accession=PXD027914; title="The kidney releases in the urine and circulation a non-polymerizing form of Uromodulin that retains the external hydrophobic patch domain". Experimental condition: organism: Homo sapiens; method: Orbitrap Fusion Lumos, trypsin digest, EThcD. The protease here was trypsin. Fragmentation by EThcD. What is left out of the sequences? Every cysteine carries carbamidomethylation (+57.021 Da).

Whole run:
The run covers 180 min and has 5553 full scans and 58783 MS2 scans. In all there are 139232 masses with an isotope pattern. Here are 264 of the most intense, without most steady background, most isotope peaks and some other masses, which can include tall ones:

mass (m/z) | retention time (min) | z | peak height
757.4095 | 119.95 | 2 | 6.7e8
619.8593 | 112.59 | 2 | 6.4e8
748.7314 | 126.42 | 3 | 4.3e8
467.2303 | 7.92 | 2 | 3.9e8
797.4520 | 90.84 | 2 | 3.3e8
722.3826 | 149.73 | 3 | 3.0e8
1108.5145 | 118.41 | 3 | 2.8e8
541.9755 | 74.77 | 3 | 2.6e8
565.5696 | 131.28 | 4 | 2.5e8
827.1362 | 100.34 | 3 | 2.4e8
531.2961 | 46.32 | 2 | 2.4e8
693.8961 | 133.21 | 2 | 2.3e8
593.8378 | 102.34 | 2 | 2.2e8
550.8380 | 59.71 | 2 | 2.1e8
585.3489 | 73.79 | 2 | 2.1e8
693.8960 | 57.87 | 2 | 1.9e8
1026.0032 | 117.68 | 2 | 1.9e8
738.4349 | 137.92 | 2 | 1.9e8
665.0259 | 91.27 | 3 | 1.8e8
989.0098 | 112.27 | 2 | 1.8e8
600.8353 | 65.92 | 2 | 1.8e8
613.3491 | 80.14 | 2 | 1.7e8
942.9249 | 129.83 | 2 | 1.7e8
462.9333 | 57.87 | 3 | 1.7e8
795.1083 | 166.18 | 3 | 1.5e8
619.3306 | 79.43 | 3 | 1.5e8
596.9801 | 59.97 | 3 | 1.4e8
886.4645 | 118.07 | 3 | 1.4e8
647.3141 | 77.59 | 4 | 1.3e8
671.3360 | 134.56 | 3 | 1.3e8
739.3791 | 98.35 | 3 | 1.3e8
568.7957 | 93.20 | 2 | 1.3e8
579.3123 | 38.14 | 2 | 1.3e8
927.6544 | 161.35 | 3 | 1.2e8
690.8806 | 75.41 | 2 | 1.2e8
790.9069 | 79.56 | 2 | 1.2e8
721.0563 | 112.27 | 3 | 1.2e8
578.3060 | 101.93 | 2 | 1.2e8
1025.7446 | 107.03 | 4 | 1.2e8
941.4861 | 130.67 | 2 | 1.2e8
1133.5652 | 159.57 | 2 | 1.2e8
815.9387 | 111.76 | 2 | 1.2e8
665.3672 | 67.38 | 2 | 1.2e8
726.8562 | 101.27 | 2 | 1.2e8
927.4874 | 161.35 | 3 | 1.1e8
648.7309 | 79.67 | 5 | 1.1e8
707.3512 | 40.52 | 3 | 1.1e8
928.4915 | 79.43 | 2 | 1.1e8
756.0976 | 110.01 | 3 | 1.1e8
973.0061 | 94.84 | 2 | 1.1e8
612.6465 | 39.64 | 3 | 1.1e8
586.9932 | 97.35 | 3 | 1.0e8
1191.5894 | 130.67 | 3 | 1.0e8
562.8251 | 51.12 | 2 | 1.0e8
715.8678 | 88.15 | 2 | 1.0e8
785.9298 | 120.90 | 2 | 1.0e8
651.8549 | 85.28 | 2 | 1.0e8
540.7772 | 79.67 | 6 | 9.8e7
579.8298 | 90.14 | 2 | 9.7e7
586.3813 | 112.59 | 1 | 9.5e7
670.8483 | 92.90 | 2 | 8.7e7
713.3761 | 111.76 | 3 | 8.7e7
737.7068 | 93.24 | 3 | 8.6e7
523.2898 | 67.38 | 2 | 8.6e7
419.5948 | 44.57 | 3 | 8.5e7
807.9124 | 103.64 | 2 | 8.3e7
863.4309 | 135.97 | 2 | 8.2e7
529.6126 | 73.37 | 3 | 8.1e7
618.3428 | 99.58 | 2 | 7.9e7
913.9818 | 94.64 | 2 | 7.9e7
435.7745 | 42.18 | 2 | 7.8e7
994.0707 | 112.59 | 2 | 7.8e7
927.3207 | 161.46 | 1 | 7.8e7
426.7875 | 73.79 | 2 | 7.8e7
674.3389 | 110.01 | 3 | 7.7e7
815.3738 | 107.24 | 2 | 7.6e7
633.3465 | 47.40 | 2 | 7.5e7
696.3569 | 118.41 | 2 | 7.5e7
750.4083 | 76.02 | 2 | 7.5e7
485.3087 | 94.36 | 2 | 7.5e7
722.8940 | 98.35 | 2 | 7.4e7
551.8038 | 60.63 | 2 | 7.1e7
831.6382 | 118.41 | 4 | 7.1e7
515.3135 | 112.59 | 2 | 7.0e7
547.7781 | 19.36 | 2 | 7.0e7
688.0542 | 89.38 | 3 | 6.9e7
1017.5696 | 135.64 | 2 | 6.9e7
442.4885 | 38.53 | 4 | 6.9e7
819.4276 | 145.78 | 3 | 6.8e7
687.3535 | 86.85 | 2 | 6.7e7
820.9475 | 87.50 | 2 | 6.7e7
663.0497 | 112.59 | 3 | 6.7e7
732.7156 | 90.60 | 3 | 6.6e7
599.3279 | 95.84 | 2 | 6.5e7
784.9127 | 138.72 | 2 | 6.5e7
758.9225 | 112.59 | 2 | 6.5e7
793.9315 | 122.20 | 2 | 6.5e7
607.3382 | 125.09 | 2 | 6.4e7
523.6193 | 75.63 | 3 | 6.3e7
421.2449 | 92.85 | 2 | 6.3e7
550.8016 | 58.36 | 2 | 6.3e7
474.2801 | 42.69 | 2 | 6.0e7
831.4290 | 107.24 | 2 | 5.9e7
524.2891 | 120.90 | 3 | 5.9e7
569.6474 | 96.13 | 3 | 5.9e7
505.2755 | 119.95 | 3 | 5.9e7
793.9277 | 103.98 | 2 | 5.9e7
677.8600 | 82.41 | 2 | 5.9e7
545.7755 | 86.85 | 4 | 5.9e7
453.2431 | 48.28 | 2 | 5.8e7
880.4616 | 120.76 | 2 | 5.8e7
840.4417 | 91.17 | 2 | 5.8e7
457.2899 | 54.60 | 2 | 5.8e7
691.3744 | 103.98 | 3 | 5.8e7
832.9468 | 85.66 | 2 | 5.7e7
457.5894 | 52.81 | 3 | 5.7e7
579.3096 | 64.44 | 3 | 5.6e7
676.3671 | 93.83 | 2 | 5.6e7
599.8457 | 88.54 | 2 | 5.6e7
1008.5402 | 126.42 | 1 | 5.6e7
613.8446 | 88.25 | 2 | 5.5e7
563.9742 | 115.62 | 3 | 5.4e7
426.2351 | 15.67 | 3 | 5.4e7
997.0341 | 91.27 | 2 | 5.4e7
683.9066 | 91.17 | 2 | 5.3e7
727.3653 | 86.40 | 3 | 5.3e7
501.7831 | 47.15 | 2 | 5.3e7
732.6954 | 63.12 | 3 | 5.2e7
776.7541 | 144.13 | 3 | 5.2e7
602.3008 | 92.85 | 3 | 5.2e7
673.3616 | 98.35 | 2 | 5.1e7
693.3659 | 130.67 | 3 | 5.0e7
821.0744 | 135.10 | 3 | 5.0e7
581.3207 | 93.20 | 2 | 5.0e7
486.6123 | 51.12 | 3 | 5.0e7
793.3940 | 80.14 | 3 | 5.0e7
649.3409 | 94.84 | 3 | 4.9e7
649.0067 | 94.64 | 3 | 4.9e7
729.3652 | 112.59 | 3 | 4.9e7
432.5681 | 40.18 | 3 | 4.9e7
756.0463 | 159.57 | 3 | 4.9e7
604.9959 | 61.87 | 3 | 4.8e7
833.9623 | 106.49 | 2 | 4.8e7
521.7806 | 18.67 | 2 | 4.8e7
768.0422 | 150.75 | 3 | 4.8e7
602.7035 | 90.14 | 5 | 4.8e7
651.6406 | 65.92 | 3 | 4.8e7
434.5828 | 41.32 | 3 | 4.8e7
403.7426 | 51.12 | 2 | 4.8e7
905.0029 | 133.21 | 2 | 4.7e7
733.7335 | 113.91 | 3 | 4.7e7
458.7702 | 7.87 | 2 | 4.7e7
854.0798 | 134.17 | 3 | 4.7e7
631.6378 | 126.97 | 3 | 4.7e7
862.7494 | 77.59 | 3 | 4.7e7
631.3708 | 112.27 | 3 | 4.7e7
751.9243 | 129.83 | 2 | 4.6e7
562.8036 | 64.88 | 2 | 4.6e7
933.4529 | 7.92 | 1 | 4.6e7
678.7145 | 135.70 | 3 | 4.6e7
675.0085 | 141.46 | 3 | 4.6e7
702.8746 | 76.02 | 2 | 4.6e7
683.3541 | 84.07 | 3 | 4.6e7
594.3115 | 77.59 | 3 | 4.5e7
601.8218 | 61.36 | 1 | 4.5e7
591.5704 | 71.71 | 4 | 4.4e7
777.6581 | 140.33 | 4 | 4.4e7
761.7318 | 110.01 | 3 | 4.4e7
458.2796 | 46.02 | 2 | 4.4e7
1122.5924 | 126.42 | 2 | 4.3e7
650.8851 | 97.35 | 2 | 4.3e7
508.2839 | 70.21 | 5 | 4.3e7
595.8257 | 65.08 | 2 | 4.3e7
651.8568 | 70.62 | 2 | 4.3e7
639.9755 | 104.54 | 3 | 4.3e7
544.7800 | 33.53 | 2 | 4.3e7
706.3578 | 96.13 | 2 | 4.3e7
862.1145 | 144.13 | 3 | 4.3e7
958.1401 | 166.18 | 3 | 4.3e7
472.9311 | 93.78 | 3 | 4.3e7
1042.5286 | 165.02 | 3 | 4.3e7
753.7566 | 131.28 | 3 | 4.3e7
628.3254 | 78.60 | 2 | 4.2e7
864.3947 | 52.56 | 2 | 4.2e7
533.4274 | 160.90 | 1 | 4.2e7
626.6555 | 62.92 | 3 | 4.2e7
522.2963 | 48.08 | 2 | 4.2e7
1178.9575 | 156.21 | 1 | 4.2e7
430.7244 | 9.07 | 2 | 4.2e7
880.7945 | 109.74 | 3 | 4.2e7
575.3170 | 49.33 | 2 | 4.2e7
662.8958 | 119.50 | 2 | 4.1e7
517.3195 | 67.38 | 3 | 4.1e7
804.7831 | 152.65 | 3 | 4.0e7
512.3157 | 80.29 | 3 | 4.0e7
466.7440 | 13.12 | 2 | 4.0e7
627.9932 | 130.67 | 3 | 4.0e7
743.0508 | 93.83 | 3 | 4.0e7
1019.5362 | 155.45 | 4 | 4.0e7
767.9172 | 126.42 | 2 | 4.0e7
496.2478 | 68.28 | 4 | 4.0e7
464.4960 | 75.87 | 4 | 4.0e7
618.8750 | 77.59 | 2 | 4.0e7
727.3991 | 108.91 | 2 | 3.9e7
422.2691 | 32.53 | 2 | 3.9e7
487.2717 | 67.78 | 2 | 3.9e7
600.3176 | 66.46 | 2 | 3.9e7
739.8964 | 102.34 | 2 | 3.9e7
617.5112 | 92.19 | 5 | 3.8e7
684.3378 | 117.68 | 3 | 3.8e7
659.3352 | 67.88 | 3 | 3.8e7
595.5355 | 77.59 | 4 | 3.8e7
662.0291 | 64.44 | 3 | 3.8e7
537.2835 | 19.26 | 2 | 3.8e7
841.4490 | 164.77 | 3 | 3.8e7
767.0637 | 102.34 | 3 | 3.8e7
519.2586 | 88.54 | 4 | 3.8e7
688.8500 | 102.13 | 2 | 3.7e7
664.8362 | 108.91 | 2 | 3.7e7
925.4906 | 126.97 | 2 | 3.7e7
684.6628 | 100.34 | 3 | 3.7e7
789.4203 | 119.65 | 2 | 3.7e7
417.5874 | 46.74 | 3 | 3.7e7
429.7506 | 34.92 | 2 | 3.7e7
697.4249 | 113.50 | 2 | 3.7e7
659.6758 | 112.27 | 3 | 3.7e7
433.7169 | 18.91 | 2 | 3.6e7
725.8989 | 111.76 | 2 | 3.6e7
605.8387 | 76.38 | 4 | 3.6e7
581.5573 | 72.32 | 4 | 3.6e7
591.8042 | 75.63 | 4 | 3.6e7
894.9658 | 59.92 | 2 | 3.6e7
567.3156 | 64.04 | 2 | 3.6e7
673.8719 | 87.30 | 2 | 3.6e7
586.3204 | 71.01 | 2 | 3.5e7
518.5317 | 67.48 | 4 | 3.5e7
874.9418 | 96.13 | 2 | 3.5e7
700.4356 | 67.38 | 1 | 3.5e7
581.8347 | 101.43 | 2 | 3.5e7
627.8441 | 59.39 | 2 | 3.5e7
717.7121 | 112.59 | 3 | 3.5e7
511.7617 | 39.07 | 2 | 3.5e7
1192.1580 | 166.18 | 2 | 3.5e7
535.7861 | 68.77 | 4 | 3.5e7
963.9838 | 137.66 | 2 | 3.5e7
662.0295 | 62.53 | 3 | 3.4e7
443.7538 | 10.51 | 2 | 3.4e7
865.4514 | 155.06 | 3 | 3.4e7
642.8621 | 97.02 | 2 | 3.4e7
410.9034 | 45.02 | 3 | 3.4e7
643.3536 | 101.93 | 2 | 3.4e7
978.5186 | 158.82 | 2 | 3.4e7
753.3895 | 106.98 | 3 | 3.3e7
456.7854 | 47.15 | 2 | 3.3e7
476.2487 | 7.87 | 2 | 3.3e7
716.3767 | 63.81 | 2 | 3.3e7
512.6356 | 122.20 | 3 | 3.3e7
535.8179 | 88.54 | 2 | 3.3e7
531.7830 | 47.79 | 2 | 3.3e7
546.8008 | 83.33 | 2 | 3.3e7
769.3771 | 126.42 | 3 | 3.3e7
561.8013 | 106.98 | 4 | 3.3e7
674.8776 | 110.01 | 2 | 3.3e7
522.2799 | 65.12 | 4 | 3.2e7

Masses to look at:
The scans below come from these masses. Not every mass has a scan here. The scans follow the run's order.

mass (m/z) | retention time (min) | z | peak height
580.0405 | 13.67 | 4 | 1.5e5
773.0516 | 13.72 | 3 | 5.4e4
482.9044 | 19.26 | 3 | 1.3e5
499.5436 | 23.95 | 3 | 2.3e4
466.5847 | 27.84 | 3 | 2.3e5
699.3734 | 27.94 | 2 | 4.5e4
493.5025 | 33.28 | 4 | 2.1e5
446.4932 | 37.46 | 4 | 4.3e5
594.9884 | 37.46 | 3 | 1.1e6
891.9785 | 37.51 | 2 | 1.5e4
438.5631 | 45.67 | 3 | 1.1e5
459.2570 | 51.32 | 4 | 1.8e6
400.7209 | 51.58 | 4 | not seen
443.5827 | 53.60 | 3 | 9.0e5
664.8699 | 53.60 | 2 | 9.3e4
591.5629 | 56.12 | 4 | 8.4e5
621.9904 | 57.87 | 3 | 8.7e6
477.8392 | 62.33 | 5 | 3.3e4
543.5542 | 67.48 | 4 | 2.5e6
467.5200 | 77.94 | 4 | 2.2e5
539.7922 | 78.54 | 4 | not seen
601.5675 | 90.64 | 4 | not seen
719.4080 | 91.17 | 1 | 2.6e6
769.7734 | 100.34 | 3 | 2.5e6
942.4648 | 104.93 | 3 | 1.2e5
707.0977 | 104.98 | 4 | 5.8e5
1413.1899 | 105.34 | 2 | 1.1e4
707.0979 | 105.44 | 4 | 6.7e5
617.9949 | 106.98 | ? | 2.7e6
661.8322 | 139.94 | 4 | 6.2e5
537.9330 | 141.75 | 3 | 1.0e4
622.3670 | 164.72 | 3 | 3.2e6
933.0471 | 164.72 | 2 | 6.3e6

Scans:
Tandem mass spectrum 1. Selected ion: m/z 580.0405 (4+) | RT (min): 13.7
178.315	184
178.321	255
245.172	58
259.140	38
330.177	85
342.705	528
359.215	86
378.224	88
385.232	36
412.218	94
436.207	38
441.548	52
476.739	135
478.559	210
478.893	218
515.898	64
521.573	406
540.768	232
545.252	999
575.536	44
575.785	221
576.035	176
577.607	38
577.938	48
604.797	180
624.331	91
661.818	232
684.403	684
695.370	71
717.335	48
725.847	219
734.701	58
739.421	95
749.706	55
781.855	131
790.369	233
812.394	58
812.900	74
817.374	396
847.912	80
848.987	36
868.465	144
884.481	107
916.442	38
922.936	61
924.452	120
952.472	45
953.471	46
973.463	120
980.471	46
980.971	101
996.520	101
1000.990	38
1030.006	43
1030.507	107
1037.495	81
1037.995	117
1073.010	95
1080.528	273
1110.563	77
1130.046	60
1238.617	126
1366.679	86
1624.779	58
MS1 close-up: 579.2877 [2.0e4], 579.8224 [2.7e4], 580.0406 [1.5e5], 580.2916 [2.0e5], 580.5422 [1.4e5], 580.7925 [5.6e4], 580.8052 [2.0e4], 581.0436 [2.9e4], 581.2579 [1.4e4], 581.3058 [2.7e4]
Rank 1: RANQHAQEQQNQEAPPTLTR (firm, 99%)
Labelled peaks: {"245.17": "c2", "259.14": "y2-NH3", "342.71": "y6 2+", "359.22": "c3", "378.22": "y7 2+", "412.22": "c7 2+", "441.55": "c11 3+", "476.74": "c8 2+", "478.56": "b12 3+", "478.89": "b12 3+ M+1", "521.57": "b13 3+", "540.77": "c9 2+", "545.25": "b14 3+", "575.54": "precursor-H2O 4+", "575.79": "precursor-NH3 4+", "576.04": "precursor-NH3 4+ M+1", "577.61": "b15 3+", "577.94": "b15 3+ M+1", "604.80": "c10 2+", "624.33": "c5", "661.82": "c11 2+", "684.40": "y6", "695.37": "c6", "717.34": "b12 2+", "725.85": "c12 2+", "739.42": "z7", "781.86": "b13 2+", "790.37": "c13 2+", "812.39": "z14 2+", "812.90": "z14 2+ M+1", "817.37": "b14 2+", "847.91": "z15 2+", "868.47": "z8", "884.48": "y8", "916.44": "z16 2+", "922.94": "c16 2+", "924.45": "y16 2+", "952.47": "c8", "953.47": "c8 M+1", "973.46": "c17 2+", "980.47": "z17 2+", "980.97": "z17 2+ M+1", "996.52": "z9", "1030.01": "c18 2+", "1037.50": "z18 2+", "1038.00": "z18 2+ M+1", "1073.01": "z19 2+", "1080.53": "c9", "1110.56": "z10", "1238.62": "z11", "1366.68": "z12"}

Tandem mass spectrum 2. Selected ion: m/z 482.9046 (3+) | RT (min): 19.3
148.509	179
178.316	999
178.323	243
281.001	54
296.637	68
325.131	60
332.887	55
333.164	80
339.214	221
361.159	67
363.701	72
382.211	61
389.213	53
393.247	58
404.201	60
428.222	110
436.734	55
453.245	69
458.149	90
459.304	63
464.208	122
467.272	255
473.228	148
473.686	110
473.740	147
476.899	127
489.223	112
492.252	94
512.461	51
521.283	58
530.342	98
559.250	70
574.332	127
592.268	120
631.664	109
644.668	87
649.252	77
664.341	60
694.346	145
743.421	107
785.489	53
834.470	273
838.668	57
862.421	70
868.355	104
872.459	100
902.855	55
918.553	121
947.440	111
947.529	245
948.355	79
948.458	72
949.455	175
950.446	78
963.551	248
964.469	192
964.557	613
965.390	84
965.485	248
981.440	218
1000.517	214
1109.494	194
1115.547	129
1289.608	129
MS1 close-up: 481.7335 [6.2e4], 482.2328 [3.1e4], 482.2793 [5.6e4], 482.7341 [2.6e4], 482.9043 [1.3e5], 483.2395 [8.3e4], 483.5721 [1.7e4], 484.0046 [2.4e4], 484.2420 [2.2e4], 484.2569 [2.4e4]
Rank 1: ALHQLYEQDSSR (firm, 99%)
Labelled peaks: {"296.64": "y5 2+", "333.16": "z3", "339.21": "c3", "361.16": "y6 2+", "363.70": "b6 2+", "428.22": "b7 2+", "436.73": "c7 2+", "464.21": "y4", "467.27": "c4", "476.90": "precursor-H2O 3+", "492.25": "b8 2+", "592.27": "y5", "743.42": "c6", "868.36": "z7", "872.46": "c7", "965.49": "b8-H2O", "981.44": "z8", "1000.52": "c8", "1109.49": "z9", "1115.55": "c9", "1289.61": "c11"}

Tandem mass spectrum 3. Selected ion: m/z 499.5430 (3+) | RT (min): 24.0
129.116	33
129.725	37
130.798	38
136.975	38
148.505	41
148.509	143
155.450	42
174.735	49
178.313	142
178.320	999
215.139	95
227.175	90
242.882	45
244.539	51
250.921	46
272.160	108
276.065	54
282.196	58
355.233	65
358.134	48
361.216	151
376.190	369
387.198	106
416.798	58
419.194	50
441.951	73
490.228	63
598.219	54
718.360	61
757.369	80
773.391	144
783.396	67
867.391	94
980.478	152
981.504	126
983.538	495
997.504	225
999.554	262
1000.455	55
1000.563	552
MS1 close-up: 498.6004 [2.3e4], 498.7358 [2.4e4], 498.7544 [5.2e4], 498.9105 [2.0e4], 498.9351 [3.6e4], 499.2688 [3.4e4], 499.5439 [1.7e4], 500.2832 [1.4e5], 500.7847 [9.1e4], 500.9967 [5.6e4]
Rank 1: not identified

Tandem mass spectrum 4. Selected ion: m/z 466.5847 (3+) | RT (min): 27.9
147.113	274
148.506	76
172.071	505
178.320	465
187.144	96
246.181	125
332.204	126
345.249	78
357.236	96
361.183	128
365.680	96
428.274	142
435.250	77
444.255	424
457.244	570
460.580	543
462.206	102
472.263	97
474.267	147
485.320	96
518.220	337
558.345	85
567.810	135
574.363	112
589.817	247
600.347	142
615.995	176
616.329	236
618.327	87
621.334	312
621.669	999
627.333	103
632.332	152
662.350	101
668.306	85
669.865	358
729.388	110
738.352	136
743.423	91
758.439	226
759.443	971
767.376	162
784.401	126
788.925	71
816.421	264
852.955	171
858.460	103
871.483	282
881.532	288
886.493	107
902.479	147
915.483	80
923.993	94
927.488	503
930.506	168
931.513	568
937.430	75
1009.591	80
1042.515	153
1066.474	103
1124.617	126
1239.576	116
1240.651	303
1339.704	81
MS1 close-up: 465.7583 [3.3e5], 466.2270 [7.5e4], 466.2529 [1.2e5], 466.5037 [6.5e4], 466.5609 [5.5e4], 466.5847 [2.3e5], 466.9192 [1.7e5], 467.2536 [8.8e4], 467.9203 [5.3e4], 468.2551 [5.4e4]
Rank 1: QEDQLPAKDVVR (firm, 99%)
Labelled peaks: {"357.24": "z3", "460.58": "precursor-H2O 3+", "472.26": "z4", "518.22": "c4", "627.33": "z11 2+", "881.53": "z8", "927.49": "c8", "1009.59": "z9", "1042.52": "c9", "1124.62": "z10", "1240.65": "c11"}

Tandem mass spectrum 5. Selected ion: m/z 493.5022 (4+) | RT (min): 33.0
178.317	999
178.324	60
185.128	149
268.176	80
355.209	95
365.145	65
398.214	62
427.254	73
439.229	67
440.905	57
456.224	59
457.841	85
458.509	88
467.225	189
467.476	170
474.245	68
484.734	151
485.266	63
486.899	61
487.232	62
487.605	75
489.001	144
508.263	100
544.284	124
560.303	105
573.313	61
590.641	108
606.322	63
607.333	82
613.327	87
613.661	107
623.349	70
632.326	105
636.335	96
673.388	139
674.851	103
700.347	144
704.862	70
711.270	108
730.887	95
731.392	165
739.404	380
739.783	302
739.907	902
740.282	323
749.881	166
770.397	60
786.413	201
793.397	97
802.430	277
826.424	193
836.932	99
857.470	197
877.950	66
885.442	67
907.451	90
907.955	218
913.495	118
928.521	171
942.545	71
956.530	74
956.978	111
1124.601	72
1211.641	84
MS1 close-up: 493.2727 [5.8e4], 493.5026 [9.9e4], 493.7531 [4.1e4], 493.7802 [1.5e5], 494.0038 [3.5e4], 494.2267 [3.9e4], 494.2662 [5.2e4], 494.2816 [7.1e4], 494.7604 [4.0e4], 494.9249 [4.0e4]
Rank 1: MATATAHLVDHPHVSEVR (good, 90%)
Labelled peaks: {"474.25": "z4", "489.00": "precursor-H2O 4+", "573.31": "z5", "636.34": "z11 2+", "700.35": "c13 2+", "704.86": "z12 2+", "749.88": "c14 2+", "793.40": "c15 2+", "826.42": "z15 2+", "907.45": "c17 2+", "913.50": "c9"}

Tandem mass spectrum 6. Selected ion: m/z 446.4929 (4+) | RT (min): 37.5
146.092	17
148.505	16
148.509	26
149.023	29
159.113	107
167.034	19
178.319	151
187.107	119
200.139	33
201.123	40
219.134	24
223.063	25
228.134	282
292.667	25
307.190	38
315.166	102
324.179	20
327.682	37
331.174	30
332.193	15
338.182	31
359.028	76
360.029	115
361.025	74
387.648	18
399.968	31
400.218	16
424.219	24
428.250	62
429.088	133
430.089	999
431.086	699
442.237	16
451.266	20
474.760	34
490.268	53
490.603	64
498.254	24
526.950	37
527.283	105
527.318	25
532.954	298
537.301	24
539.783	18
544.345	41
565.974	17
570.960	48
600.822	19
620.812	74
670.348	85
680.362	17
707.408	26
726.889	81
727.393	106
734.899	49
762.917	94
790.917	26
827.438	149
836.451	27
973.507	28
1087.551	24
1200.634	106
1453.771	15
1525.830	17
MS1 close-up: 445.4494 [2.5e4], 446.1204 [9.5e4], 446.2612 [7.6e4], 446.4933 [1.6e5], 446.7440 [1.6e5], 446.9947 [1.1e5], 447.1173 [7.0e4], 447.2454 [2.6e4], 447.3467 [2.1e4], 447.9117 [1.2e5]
Rank 1: SVQIVYEHNLRPAEK (firm, 99%)
Labelled peaks: {"159.11": "a2", "187.11": "b2", "292.67": "z5 2+", "315.17": "b3", "331.17": "z3", "332.19": "c3", "399.97": "y13 4+", "400.22": "y13 4+ M+1", "428.25": "b4", "442.24": "precursor-NH3 4+", "474.76": "z8 2+", "490.27": "y12 3+", "490.60": "y12 3+ M+1", "527.32": "b5", "532.95": "y13 3+", "544.35": "c5", "565.97": "y14 3+", "600.82": "c10 2+", "620.81": "z10 2+", "707.41": "c6", "726.89": "z12 2+", "727.39": "c12 2+", "734.90": "y12 2+", "762.92": "c13 2+", "790.92": "z13 2+", "827.44": "c14 2+", "836.45": "c7", "973.51": "c8", "1087.55": "c9", "1200.63": "c10", "1453.77": "z12+H"}

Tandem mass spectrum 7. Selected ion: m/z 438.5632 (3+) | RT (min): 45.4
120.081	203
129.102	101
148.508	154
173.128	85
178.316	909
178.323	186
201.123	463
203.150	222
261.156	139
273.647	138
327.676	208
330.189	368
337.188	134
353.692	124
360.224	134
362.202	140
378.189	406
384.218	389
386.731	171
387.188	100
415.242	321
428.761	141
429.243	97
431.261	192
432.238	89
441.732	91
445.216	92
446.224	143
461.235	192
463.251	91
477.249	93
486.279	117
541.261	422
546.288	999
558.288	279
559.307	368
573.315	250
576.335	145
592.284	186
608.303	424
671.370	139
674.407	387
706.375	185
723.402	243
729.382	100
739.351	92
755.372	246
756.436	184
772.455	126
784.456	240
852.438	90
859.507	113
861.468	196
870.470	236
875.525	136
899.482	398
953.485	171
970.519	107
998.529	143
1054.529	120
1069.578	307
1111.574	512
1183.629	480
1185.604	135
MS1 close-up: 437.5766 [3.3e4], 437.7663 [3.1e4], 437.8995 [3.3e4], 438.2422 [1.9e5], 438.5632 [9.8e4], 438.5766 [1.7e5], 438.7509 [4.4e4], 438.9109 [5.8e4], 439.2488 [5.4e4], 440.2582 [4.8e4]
Rank 1: KDTTIFFQADK (firm, 99%)
Labelled peaks: {"120.08": "Imm-F", "129.10": "y1-H2O", "261.16": "c2", "353.69": "b6 2+", "362.20": "c3", "378.19": "y6 2+", "445.22": "z4", "446.22": "b4", "461.24": "y4", "463.25": "c4", "477.25": "z8 2+", "559.31": "b5", "576.34": "c5", "592.28": "z5", "608.30": "y5", "706.38": "b6", "723.40": "c6", "739.35": "z6", "755.37": "y6", "852.44": "z7", "870.47": "c7", "953.49": "z8", "998.53": "c8", "1054.53": "z9"}
Further peaks fit a co-eluting peptide: KGEPELLDAVNK [z=3] - y3 360.22, y4 431.26, b5 541.26, y5 546.29, y7 772.46

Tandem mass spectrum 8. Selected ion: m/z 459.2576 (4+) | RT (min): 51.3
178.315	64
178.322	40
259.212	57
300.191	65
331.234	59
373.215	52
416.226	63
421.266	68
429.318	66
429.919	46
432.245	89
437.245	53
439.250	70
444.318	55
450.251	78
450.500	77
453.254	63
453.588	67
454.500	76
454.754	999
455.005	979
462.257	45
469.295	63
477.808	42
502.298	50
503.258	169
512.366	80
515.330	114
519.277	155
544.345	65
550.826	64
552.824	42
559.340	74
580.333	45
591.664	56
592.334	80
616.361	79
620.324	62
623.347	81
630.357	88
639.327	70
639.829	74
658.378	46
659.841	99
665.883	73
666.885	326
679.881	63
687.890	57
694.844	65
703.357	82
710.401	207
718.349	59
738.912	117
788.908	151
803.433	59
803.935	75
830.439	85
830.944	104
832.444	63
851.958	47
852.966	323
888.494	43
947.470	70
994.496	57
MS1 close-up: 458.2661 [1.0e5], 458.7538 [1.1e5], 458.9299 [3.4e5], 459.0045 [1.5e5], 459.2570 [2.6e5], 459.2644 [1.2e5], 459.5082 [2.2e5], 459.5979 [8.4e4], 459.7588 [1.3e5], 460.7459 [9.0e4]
Rank 1: LKRPDITLYNTSGEVK (firm, 99%)
Labelled peaks: {"259.21": "c2", "416.23": "z4", "421.27": "c7 2+", "432.25": "y4", "439.25": "b11 3+", "454.75": "precursor-H2O 4+", "455.01": "precursor-NH3 4+", "469.30": "b8 2+", "477.81": "c8 2+", "503.26": "z5", "512.37": "c4", "519.28": "y5", "550.83": "b9 2+", "559.34": "c9 2+", "616.36": "c10 2+", "620.32": "y6", "658.38": "b11 2+", "666.89": "c11 2+", "710.40": "c12 2+", "718.35": "z7", "738.91": "c13 2+", "788.91": "z14 2+", "803.43": "c14 2+", "803.94": "c14 2+ M+1", "851.96": "y15-H2O 2+", "852.97": "c15 2+", "994.50": "z9"}

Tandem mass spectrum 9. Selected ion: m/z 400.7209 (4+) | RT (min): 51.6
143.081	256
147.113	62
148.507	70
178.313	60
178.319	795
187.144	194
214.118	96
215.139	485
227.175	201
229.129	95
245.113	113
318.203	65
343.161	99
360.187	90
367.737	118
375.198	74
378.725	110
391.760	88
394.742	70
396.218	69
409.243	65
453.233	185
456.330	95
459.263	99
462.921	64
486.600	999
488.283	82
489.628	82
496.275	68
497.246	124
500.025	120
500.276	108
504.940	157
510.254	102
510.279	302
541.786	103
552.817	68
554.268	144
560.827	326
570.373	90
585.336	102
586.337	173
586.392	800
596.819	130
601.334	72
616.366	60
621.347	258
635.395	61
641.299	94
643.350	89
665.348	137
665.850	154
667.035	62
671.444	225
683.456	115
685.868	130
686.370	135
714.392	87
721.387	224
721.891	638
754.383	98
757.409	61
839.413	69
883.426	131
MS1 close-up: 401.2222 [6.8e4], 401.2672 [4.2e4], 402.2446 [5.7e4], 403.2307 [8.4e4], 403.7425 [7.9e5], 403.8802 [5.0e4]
Rank 1: AAAEHGSLEVPLHLR (firm, 99%)
Labelled peaks: {"143.08": "b2", "214.12": "b3", "318.20": "y5 2+", "343.16": "b4", "360.19": "c4", "367.74": "y6 2+", "396.22": "precursor-H2O 4+", "409.24": "z3", "462.92": "y12 3+", "486.60": "y13 3+", "497.25": "c5", "504.94": "z14 3+", "510.28": "y14 3+", "552.82": "z10 2+", "554.27": "c6", "560.83": "y10 2+", "596.82": "c12 2+", "621.35": "z11 2+", "635.40": "y5", "641.30": "c7", "665.35": "c13 2+", "665.85": "c13 2+ M+1", "685.87": "z12 2+", "686.37": "z12 2+ M+1", "721.39": "z13 2+", "721.89": "c14 2+", "754.38": "c8", "883.43": "c9"}

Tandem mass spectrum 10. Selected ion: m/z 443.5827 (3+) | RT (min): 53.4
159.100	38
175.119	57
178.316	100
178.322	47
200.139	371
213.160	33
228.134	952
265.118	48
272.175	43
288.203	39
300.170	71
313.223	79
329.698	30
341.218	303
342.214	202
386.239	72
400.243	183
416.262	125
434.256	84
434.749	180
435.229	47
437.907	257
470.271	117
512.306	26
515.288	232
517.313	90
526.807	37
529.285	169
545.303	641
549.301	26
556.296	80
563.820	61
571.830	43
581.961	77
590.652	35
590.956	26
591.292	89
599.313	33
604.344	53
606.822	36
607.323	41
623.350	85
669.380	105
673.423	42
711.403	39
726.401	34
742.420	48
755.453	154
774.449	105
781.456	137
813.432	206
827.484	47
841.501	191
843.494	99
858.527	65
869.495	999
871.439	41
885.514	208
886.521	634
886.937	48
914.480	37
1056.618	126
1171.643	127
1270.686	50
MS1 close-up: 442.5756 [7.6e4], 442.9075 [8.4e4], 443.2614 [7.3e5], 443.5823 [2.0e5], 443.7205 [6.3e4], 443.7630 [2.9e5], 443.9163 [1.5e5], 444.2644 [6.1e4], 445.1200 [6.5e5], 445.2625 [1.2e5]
Rank 1: WIVTSGLKPGDR (firm, 99%)
Labelled peaks: {"159.10": "z1", "175.12": "y1", "272.18": "a2", "300.17": "b2", "386.24": "internal SGLK", "416.26": "c3", "434.26": "b8-H2O 2+", "434.75": "b8-NH3 2+", "437.91": "precursor-NH3 3+", "515.29": "y10 2+", "517.31": "c4", "556.30": "z5", "563.82": "z11 2+", "571.83": "y11 2+", "604.34": "c5", "669.38": "z6", "726.40": "z7", "742.42": "y7", "774.45": "c7", "813.43": "z8", "885.51": "b8", "914.48": "z9", "1056.62": "c10", "1171.64": "c11"}

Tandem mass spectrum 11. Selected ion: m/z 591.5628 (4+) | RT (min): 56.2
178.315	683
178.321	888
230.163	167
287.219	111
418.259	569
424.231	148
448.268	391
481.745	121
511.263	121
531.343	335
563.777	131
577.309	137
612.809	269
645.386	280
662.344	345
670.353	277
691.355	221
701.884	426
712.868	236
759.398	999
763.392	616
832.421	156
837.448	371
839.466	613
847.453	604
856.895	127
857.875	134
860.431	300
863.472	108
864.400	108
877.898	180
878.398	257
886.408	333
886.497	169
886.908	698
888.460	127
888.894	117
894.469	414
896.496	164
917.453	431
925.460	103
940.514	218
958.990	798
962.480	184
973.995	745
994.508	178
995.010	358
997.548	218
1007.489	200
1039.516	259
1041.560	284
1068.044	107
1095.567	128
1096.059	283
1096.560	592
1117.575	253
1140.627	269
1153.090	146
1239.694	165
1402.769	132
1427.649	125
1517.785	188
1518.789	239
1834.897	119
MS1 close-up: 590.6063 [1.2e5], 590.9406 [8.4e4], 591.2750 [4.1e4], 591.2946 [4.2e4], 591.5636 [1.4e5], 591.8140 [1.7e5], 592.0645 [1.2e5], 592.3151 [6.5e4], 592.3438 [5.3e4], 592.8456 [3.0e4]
Rank 1: RLMLNGHTTVVYDRNEAFVK (firm, 99%)
Labelled peaks: {"230.16": "z2", "287.22": "c2", "418.26": "c3", "424.23": "z7 2+", "448.27": "z4", "481.75": "z8 2+", "531.34": "c4", "577.31": "z5", "612.81": "z10 2+", "645.39": "c5", "662.34": "z11 2+", "670.35": "y11 2+", "691.36": "z6", "701.88": "c12 2+", "712.87": "z12 2+", "759.40": "c13 2+", "763.39": "z13 2+", "837.45": "c14 2+", "839.47": "c7", "847.45": "z7", "860.43": "z15 2+", "863.47": "y7", "894.47": "c15 2+", "917.45": "z16 2+", "925.46": "y16 2+", "940.51": "c8", "958.99": "c16 2+", "962.48": "z8", "974.00": "z17 2+", "994.51": "c17 2+", "995.01": "c17 2+ M+1", "1039.52": "z18 2+", "1041.56": "c9", "1068.04": "c18 2+", "1096.06": "z19 2+", "1096.56": "z19 2+ M+1", "1117.58": "c19 2+", "1140.63": "c10", "1239.69": "c11", "1402.77": "c12", "1517.79": "c13", "1518.79": "c13 M+1", "1834.90": "z16+H"}

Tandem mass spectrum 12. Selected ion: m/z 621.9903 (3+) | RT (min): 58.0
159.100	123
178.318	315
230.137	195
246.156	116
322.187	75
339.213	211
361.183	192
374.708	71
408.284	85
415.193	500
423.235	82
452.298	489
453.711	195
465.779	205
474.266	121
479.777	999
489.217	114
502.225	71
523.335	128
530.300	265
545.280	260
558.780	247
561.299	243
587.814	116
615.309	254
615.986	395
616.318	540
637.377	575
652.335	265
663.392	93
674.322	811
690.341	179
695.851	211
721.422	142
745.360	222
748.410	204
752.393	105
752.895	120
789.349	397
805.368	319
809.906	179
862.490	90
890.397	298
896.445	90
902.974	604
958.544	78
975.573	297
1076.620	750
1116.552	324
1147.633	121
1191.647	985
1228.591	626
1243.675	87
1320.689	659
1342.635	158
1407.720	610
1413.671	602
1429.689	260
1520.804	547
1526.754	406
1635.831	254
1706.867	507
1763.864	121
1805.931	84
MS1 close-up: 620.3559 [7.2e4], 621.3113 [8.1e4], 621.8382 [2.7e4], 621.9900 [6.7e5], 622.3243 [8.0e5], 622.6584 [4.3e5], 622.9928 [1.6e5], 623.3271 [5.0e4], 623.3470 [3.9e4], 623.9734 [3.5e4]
Rank 1: LAHLANQPITDESLDAR (firm, 99%)
Labelled peaks: {"159.10": "z1", "230.14": "z2", "246.16": "y2", "322.19": "b3", "339.21": "c3", "361.18": "y3", "374.71": "b7 2+", "423.24": "b8 2+", "452.30": "c4", "453.71": "y8 2+", "474.27": "y4", "479.78": "b9 2+", "523.34": "c5", "530.30": "b10 2+", "545.28": "z5", "558.78": "y10 2+", "561.30": "y5", "587.81": "b11 2+", "615.99": "precursor-H2O 3+", "616.32": "precursor-NH3 3+", "637.38": "c6", "652.34": "b12 2+", "674.32": "z6", "690.34": "y6", "695.85": "b13 2+", "748.41": "b7", "752.39": "b14 2+", "752.90": "b14 2+ M+1", "789.35": "z7", "805.37": "y7", "809.91": "b15 2+", "862.49": "c8", "890.40": "z8", "958.54": "b9", "975.57": "c9", "1076.62": "c10", "1116.55": "y10", "1191.65": "c11", "1228.59": "z11", "1320.69": "c12", "1342.64": "z12", "1407.72": "c13", "1413.67": "z13", "1429.69": "y13", "1520.80": "c14", "1526.75": "z14", "1635.83": "c15", "1706.87": "c16"}

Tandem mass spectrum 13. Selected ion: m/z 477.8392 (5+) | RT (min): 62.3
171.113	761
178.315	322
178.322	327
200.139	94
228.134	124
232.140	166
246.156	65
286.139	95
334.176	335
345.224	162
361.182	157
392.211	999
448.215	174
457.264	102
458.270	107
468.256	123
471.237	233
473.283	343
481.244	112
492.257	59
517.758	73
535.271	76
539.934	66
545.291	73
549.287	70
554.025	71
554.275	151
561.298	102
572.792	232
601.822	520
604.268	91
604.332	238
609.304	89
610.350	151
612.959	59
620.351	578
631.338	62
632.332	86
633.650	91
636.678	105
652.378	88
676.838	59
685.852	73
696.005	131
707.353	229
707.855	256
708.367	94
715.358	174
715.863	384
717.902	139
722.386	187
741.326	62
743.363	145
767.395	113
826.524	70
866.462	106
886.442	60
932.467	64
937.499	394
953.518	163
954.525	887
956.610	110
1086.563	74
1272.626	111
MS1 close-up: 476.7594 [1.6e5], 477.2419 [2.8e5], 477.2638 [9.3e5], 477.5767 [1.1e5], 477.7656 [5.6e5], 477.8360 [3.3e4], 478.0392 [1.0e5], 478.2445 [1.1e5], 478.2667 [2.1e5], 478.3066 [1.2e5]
Rank 1: TAANNDHVNWLVQHSMLHAAR (tentative, 50%)
Labelled peaks: {"246.16": "y2", "517.76": "z9 2+", "539.93": "c14 3+", "549.29": "z14 3+", "604.27": "c6", "676.84": "c12 2+", "696.01": "c18 3+", "741.33": "c7", "743.36": "c20 3+", "767.40": "y7-H2O"}
Further peaks fit a co-eluting peptide: AVYFQLGR [z=2] - b2 171.11, y2 232.14, b3 334.18, y3 345.22, y4 473.28, b4 481.24, b5 609.30, y5 620.35, b6 722.39

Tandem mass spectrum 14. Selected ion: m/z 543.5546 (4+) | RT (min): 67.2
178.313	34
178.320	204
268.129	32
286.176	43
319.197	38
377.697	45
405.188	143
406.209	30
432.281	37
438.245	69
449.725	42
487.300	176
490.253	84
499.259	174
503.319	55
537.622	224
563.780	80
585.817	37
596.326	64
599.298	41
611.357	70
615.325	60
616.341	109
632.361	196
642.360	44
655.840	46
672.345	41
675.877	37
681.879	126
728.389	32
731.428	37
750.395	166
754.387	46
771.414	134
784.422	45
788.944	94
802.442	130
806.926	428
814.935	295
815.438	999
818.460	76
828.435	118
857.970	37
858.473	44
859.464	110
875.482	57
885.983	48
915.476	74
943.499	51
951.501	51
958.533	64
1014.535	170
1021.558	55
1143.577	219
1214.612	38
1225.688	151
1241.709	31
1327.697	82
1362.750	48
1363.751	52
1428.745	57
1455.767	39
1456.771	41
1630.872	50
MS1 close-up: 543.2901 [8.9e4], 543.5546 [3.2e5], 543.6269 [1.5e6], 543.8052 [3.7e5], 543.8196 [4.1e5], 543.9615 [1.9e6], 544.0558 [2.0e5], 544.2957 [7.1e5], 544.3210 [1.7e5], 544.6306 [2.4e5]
Rank 1: LRDHGNTVVVIEHNLDVIK (good, 90%)
Labelled peaks: {"406.21": "c7 2+", "596.33": "c5", "611.36": "c11 2+", "675.88": "c12 2+", "788.94": "z14 2+", "857.97": "c15 2+", "858.47": "c15 2+ M+1", "885.98": "z16 2+", "915.48": "c16 2+", "943.50": "z17 2+", "951.50": "z8", "1021.56": "c18 2+"}
Further peaks fit a co-eluting peptide: YSHIPGVGSVEAITAK [z=3] - y3 319.20, y4 432.28, y5 503.32, y6 632.36, y7 731.43, b7 754.39, y8 818.46, y9 875.48, y13 1241.71

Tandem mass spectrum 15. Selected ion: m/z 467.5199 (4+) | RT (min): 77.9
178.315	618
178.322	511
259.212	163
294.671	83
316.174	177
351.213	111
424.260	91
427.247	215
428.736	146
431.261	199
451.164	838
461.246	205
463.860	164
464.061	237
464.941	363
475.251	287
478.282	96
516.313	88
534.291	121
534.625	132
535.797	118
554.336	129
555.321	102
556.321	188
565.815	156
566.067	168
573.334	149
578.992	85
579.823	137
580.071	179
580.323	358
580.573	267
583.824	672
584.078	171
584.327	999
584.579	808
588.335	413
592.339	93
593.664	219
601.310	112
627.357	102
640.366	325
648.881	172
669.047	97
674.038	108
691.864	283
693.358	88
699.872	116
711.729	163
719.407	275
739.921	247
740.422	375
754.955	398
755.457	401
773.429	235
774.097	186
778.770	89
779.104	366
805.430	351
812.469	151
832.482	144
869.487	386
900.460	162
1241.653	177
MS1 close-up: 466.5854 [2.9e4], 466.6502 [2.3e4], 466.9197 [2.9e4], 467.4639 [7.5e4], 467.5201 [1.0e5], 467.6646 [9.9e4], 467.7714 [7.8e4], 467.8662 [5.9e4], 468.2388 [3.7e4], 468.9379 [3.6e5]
Rank 1: LKDGEGKLPDILLVDGGK (firm, 99%)
Labelled peaks: {"259.21": "c2", "294.67": "y6 2+", "351.21": "y7 2+", "427.25": "b12 3+", "431.26": "c4", "464.94": "b13 3+", "475.25": "y5", "478.28": "c9 2+", "535.80": "c10 2+", "583.82": "b11 2+", "588.34": "y6", "592.34": "c11 2+", "640.37": "b12 2+", "648.88": "c12 2+", "719.41": "z14 2+", "754.96": "c14 2+", "755.46": "c14 2+ M+1", "805.43": "z16 2+", "812.47": "c15 2+", "869.49": "c17 2+"}

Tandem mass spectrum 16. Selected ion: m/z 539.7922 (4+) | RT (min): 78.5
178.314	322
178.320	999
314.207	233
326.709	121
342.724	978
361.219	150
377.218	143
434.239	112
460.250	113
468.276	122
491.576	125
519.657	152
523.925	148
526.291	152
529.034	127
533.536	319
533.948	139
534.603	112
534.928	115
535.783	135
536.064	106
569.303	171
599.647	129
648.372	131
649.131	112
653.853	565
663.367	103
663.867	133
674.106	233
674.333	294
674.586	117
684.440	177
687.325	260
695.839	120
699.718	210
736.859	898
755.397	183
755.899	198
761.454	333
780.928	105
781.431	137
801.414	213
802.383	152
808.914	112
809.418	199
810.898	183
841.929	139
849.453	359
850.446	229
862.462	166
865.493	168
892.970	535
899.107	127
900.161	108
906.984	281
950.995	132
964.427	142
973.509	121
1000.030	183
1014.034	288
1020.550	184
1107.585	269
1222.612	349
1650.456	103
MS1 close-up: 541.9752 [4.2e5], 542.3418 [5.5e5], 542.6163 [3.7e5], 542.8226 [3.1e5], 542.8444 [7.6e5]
Rank 1: VPYGTLLCVSDKPLHSEIK (firm, 99%)
Labelled peaks: {"377.22": "c3", "434.24": "c4", "460.25": "z4", "468.28": "z8 2+", "569.30": "z10 2+", "648.37": "c6", "755.40": "z13 2+", "755.90": "z13 2+ M+1", "761.45": "c7", "780.93": "c14 2+", "781.43": "c14 2+ M+1", "849.45": "c15 2+", "862.46": "z15 2+", "892.97": "c16 2+", "1014.03": "c18 2+", "1020.55": "c9", "1107.59": "c10", "1222.61": "c11"}

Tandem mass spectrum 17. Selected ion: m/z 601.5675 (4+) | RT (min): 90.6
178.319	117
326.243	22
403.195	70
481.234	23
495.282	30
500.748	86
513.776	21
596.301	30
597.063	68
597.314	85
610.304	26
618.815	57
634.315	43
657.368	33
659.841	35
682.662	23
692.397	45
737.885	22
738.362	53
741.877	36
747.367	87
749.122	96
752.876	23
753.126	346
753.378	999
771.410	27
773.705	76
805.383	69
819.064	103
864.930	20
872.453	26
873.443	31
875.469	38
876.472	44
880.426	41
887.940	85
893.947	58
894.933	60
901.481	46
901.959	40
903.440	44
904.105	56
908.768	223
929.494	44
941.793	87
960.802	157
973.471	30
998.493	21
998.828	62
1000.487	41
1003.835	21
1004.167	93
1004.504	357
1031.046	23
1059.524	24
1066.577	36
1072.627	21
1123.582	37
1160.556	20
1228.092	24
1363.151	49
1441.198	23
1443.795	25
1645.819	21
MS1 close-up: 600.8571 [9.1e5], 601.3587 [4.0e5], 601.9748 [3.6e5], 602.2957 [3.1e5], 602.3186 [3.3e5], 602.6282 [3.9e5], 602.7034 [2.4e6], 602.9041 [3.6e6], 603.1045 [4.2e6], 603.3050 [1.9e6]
Rank 1: IRDQLTAMGVVLEDGKGGTTWR (good, 90%)
Labelled peaks: {"481.23": "z9 2+", "597.06": "precursor-H2O 4+", "597.31": "precursor-NH3 4+", "610.30": "y11 2+", "659.84": "y12 2+", "737.89": "y14 2+", "771.41": "b14 2+", "929.49": "b8", "1059.52": "z20 2+", "1123.58": "c21 2+", "1443.80": "c13"}

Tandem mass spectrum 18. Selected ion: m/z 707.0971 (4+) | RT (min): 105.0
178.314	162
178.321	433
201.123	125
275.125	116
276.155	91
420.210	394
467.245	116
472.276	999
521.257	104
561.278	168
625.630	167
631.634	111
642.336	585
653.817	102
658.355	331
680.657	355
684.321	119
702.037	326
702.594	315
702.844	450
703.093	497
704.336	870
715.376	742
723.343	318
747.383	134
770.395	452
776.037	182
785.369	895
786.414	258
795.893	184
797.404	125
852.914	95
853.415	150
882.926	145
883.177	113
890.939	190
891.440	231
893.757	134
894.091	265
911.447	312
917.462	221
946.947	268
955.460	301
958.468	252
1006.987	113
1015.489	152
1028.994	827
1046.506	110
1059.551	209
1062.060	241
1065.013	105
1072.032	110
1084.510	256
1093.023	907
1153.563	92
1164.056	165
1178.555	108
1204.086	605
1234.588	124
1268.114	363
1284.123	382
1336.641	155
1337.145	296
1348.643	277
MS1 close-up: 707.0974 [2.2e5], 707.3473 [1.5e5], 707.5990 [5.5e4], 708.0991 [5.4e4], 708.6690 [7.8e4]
Rank 1: HHQTYINNLNAAVEGTEFAGWPVEK (firm, 99%)
Labelled peaks: {"275.13": "b2", "276.16": "y2", "420.21": "c3", "467.25": "y8 2+", "472.28": "y4", "521.26": "c4", "561.28": "b9 2+", "631.63": "b17 3+", "642.34": "z5", "653.82": "b11 2+", "658.36": "y5", "680.66": "b18 3+", "684.32": "c5", "702.59": "precursor-H2O 4+", "702.84": "precursor-NH3 4+", "703.09": "precursor-NH3 4+ M+1", "704.34": "b19 3+", "715.38": "y6", "723.34": "b20 3+", "747.38": "c13 2+", "770.40": "z7", "785.37": "b21 3+", "786.41": "y7", "795.89": "y15 2+", "797.40": "c6", "852.91": "y16 2+", "853.42": "y16 2+ M+1", "890.94": "c16 2+", "891.44": "z24 3+", "893.76": "b24 3+", "894.09": "b24 3+ M+1", "911.45": "c7", "917.46": "z8", "946.95": "b17 2+", "955.46": "c17 2+", "958.47": "z18 2+", "1015.49": "z19 2+", "1028.99": "c18 2+", "1046.51": "z9", "1072.03": "z20 2+", "1084.51": "b20 2+", "1093.02": "c20 2+", "1153.56": "z21 2+", "1204.09": "z22 2+", "1234.59": "c22 2+", "1268.11": "z23 2+", "1284.12": "c23 2+", "1336.64": "z24 2+", "1337.15": "z24 2+ M+1", "1348.64": "c24 2+"}

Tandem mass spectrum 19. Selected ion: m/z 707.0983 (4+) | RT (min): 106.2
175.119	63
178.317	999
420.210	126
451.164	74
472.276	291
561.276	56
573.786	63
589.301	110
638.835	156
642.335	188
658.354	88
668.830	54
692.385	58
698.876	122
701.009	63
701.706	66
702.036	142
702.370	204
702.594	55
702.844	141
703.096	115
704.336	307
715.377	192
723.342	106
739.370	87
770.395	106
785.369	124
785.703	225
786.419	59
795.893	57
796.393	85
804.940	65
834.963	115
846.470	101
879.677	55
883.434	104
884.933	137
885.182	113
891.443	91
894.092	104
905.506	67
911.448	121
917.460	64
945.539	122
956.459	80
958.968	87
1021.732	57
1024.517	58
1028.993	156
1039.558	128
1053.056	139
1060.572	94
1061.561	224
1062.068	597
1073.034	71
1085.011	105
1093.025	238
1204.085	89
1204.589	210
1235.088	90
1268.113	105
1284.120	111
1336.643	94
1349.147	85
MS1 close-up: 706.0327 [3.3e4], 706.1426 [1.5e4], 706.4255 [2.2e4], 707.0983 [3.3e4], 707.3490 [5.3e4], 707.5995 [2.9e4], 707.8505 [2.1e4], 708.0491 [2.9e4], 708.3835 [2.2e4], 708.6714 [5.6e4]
Same precursor as scan 18. The peaks in common include scan 18's y7, y15 2+, z5, z7, z8, z22 2+, z23 2+ and z24 2+.
Rank 1: HHQTYINNLNAAVEGTEFAGWPVEK (firm, 99%)
Labelled peaks: {"420.21": "c3", "472.28": "y4", "561.28": "b9 2+", "642.34": "z5", "658.35": "y5", "702.59": "precursor-H2O 4+", "702.84": "precursor-NH3 4+", "703.10": "precursor-NH3 4+ M+1", "704.34": "b19 3+", "715.38": "y6", "723.34": "b20 3+", "770.40": "z7", "785.37": "b21 3+", "785.70": "b21 3+ M+1", "786.42": "y7", "795.89": "y15 2+", "796.39": "c6-H", "911.45": "c7", "917.46": "z8", "1028.99": "c18 2+", "1093.03": "c20 2+", "1204.09": "z22 2+", "1204.59": "z22 2+ M+1", "1268.11": "z23 2+", "1284.12": "c23 2+", "1336.64": "z24 2+"}

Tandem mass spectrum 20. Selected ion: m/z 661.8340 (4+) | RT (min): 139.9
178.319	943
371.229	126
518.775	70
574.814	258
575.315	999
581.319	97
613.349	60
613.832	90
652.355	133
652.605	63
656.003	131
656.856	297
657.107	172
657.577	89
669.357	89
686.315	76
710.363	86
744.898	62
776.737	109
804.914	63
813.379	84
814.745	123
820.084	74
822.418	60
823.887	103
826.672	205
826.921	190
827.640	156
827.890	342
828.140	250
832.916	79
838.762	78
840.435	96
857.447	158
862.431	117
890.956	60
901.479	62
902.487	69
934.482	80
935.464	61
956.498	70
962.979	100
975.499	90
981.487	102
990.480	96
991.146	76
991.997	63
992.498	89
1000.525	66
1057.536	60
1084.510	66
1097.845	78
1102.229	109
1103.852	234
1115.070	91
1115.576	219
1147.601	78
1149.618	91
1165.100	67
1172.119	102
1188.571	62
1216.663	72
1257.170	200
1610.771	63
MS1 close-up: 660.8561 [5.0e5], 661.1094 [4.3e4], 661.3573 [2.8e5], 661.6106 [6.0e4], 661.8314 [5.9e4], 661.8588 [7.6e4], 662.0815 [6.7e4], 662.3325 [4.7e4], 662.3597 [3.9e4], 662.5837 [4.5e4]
Rank 1: DADTIYLATDLDREGEAIAWHLR (good, 90%)
Labelled peaks: {"518.78": "z9 2+", "656.00": "y17 3+", "657.58": "precursor-NH3 4+", "669.36": "y11 2+", "710.36": "y18 3+", "814.75": "z21 3+", "820.08": "y21 3+", "832.92": "z14 2+", "975.50": "z17 2+", "981.49": "c9", "990.48": "c18 2+"}

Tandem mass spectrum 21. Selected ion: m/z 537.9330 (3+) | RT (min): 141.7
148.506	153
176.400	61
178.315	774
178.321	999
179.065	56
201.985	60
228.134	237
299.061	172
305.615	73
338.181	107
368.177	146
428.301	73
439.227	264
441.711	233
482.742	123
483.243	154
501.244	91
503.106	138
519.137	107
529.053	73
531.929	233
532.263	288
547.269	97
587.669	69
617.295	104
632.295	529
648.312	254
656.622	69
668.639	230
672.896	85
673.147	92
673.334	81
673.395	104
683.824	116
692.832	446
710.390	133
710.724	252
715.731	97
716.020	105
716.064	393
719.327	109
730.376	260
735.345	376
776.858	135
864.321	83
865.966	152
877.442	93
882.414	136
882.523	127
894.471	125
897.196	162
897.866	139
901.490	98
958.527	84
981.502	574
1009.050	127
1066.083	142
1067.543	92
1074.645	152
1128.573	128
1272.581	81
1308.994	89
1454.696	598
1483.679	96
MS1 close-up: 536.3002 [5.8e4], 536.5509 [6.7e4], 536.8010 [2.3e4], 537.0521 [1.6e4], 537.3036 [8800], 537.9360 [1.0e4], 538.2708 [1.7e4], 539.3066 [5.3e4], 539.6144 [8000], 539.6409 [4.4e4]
Rank 1: LNPEYIFSFYYR (firm, 99%)
Labelled peaks: {"228.13": "b2", "338.18": "y2", "368.18": "y5 2+", "441.71": "y6 2+", "501.24": "y3", "531.93": "precursor-H2O 3+", "532.26": "precursor-H2O 3+ M+1", "617.30": "b5", "632.30": "z4", "648.31": "y4", "683.82": "y10-H2O 2+", "692.83": "y10 2+", "719.33": "z5", "730.38": "b6", "735.35": "y5", "877.44": "b7", "882.41": "y6", "894.47": "c7", "981.50": "c8", "1128.57": "c9", "1454.70": "c11", "1483.68": "z11+H"}

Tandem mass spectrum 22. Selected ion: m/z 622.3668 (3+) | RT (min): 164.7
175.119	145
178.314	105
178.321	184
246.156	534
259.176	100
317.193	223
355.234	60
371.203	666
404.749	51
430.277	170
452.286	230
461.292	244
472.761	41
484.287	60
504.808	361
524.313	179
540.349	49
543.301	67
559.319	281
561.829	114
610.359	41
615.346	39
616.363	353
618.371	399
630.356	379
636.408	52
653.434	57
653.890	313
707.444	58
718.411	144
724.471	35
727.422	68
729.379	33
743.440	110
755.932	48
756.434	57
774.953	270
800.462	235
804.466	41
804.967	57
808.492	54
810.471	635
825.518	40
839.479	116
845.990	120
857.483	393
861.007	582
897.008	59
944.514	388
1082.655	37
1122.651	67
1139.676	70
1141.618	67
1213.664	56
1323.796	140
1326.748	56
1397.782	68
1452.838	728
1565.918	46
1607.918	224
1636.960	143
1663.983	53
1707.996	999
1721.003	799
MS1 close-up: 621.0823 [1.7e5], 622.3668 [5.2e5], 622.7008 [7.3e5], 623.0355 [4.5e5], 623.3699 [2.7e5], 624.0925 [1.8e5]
Rank 1: QLLPAIATLSGGLAELAAR (firm, 99%)
Labelled peaks: {"175.12": "y1", "246.16": "y2", "259.18": "c2", "317.19": "y3", "355.23": "b3", "430.28": "y4", "452.29": "b4", "472.76": "y10 2+", "540.35": "c5", "543.30": "z5", "559.32": "y5", "615.35": "y13 2+", "616.36": "precursor-H2O 3+", "630.36": "y6", "636.41": "b6", "653.43": "c6", "707.44": "b7", "724.47": "c7", "727.42": "z7", "743.44": "y7", "755.93": "y16 2+", "756.43": "y16 2+ M+1", "800.46": "y8", "804.47": "z17 2+", "804.97": "z17 2+ M+1", "808.49": "b8", "825.52": "c8", "839.48": "y9-H2O", "857.48": "y9", "861.01": "z18 2+", "944.51": "y10", "1082.66": "c11", "1122.65": "b12", "1139.68": "c12", "1141.62": "y12-NH3", "1213.66": "z13", "1323.80": "c14", "1326.75": "z14", "1397.78": "z15", "1452.84": "c15", "1565.92": "c16", "1607.92": "z17", "1636.96": "c17", "1708.00": "c18", "1721.00": "z18"}

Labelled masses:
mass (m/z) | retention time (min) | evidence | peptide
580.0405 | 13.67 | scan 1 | RANQHAQEQQNQEAPPTLTR
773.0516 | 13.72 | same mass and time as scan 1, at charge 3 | RANQHAQEQQNQEAPPTLTR
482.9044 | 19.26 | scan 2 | ALHQLYEQDSSR
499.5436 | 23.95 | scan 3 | unknown
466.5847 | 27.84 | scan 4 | QEDQLPAKDVVR
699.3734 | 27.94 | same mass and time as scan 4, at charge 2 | QEDQLPAKDVVR
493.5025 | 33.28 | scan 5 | MATATAHLVDHPHVSEVR
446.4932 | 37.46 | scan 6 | SVQIVYEHNLRPAEK
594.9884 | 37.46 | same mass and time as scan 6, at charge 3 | SVQIVYEHNLRPAEK
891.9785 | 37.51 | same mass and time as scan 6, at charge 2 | SVQIVYEHNLRPAEK
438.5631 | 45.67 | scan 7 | KDTTIFFQADK
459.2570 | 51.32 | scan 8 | LKRPDITLYNTSGEVK
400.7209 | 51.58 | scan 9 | AAAEHGSLEVPLHLR
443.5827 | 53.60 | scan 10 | WIVTSGLKPGDR
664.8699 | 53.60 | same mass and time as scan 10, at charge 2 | WIVTSGLKPGDR
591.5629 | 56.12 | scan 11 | RLMLNGHTTVVYDRNEAFVK
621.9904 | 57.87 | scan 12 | LAHLANQPITDESLDAR
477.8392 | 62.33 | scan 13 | TAANNDHVNWLVQHSMLHAAR (only a guess)
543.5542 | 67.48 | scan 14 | LRDHGNTVVVIEHNLDVIK
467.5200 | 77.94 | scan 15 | LKDGEGKLPDILLVDGGK
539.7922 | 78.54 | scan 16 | VPYGTLLCVSDKPLHSEIK
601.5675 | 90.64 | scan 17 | IRDQLTAMGVVLEDGKGGTTWR
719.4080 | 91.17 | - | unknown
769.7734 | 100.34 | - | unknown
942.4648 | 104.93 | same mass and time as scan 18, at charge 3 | HHQTYINNLNAAVEGTEFAGWPVEK
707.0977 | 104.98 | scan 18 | HHQTYINNLNAAVEGTEFAGWPVEK
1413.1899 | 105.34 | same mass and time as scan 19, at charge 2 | HHQTYINNLNAAVEGTEFAGWPVEK
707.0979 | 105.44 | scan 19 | HHQTYINNLNAAVEGTEFAGWPVEK
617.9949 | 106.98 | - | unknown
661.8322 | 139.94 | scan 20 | DADTIYLATDLDREGEAIAWHLR
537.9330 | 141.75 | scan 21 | LNPEYIFSFYYR
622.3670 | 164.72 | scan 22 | QLLPAIATLSGGLAELAAR
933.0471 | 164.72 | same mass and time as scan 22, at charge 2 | QLLPAIATLSGGLAELAAR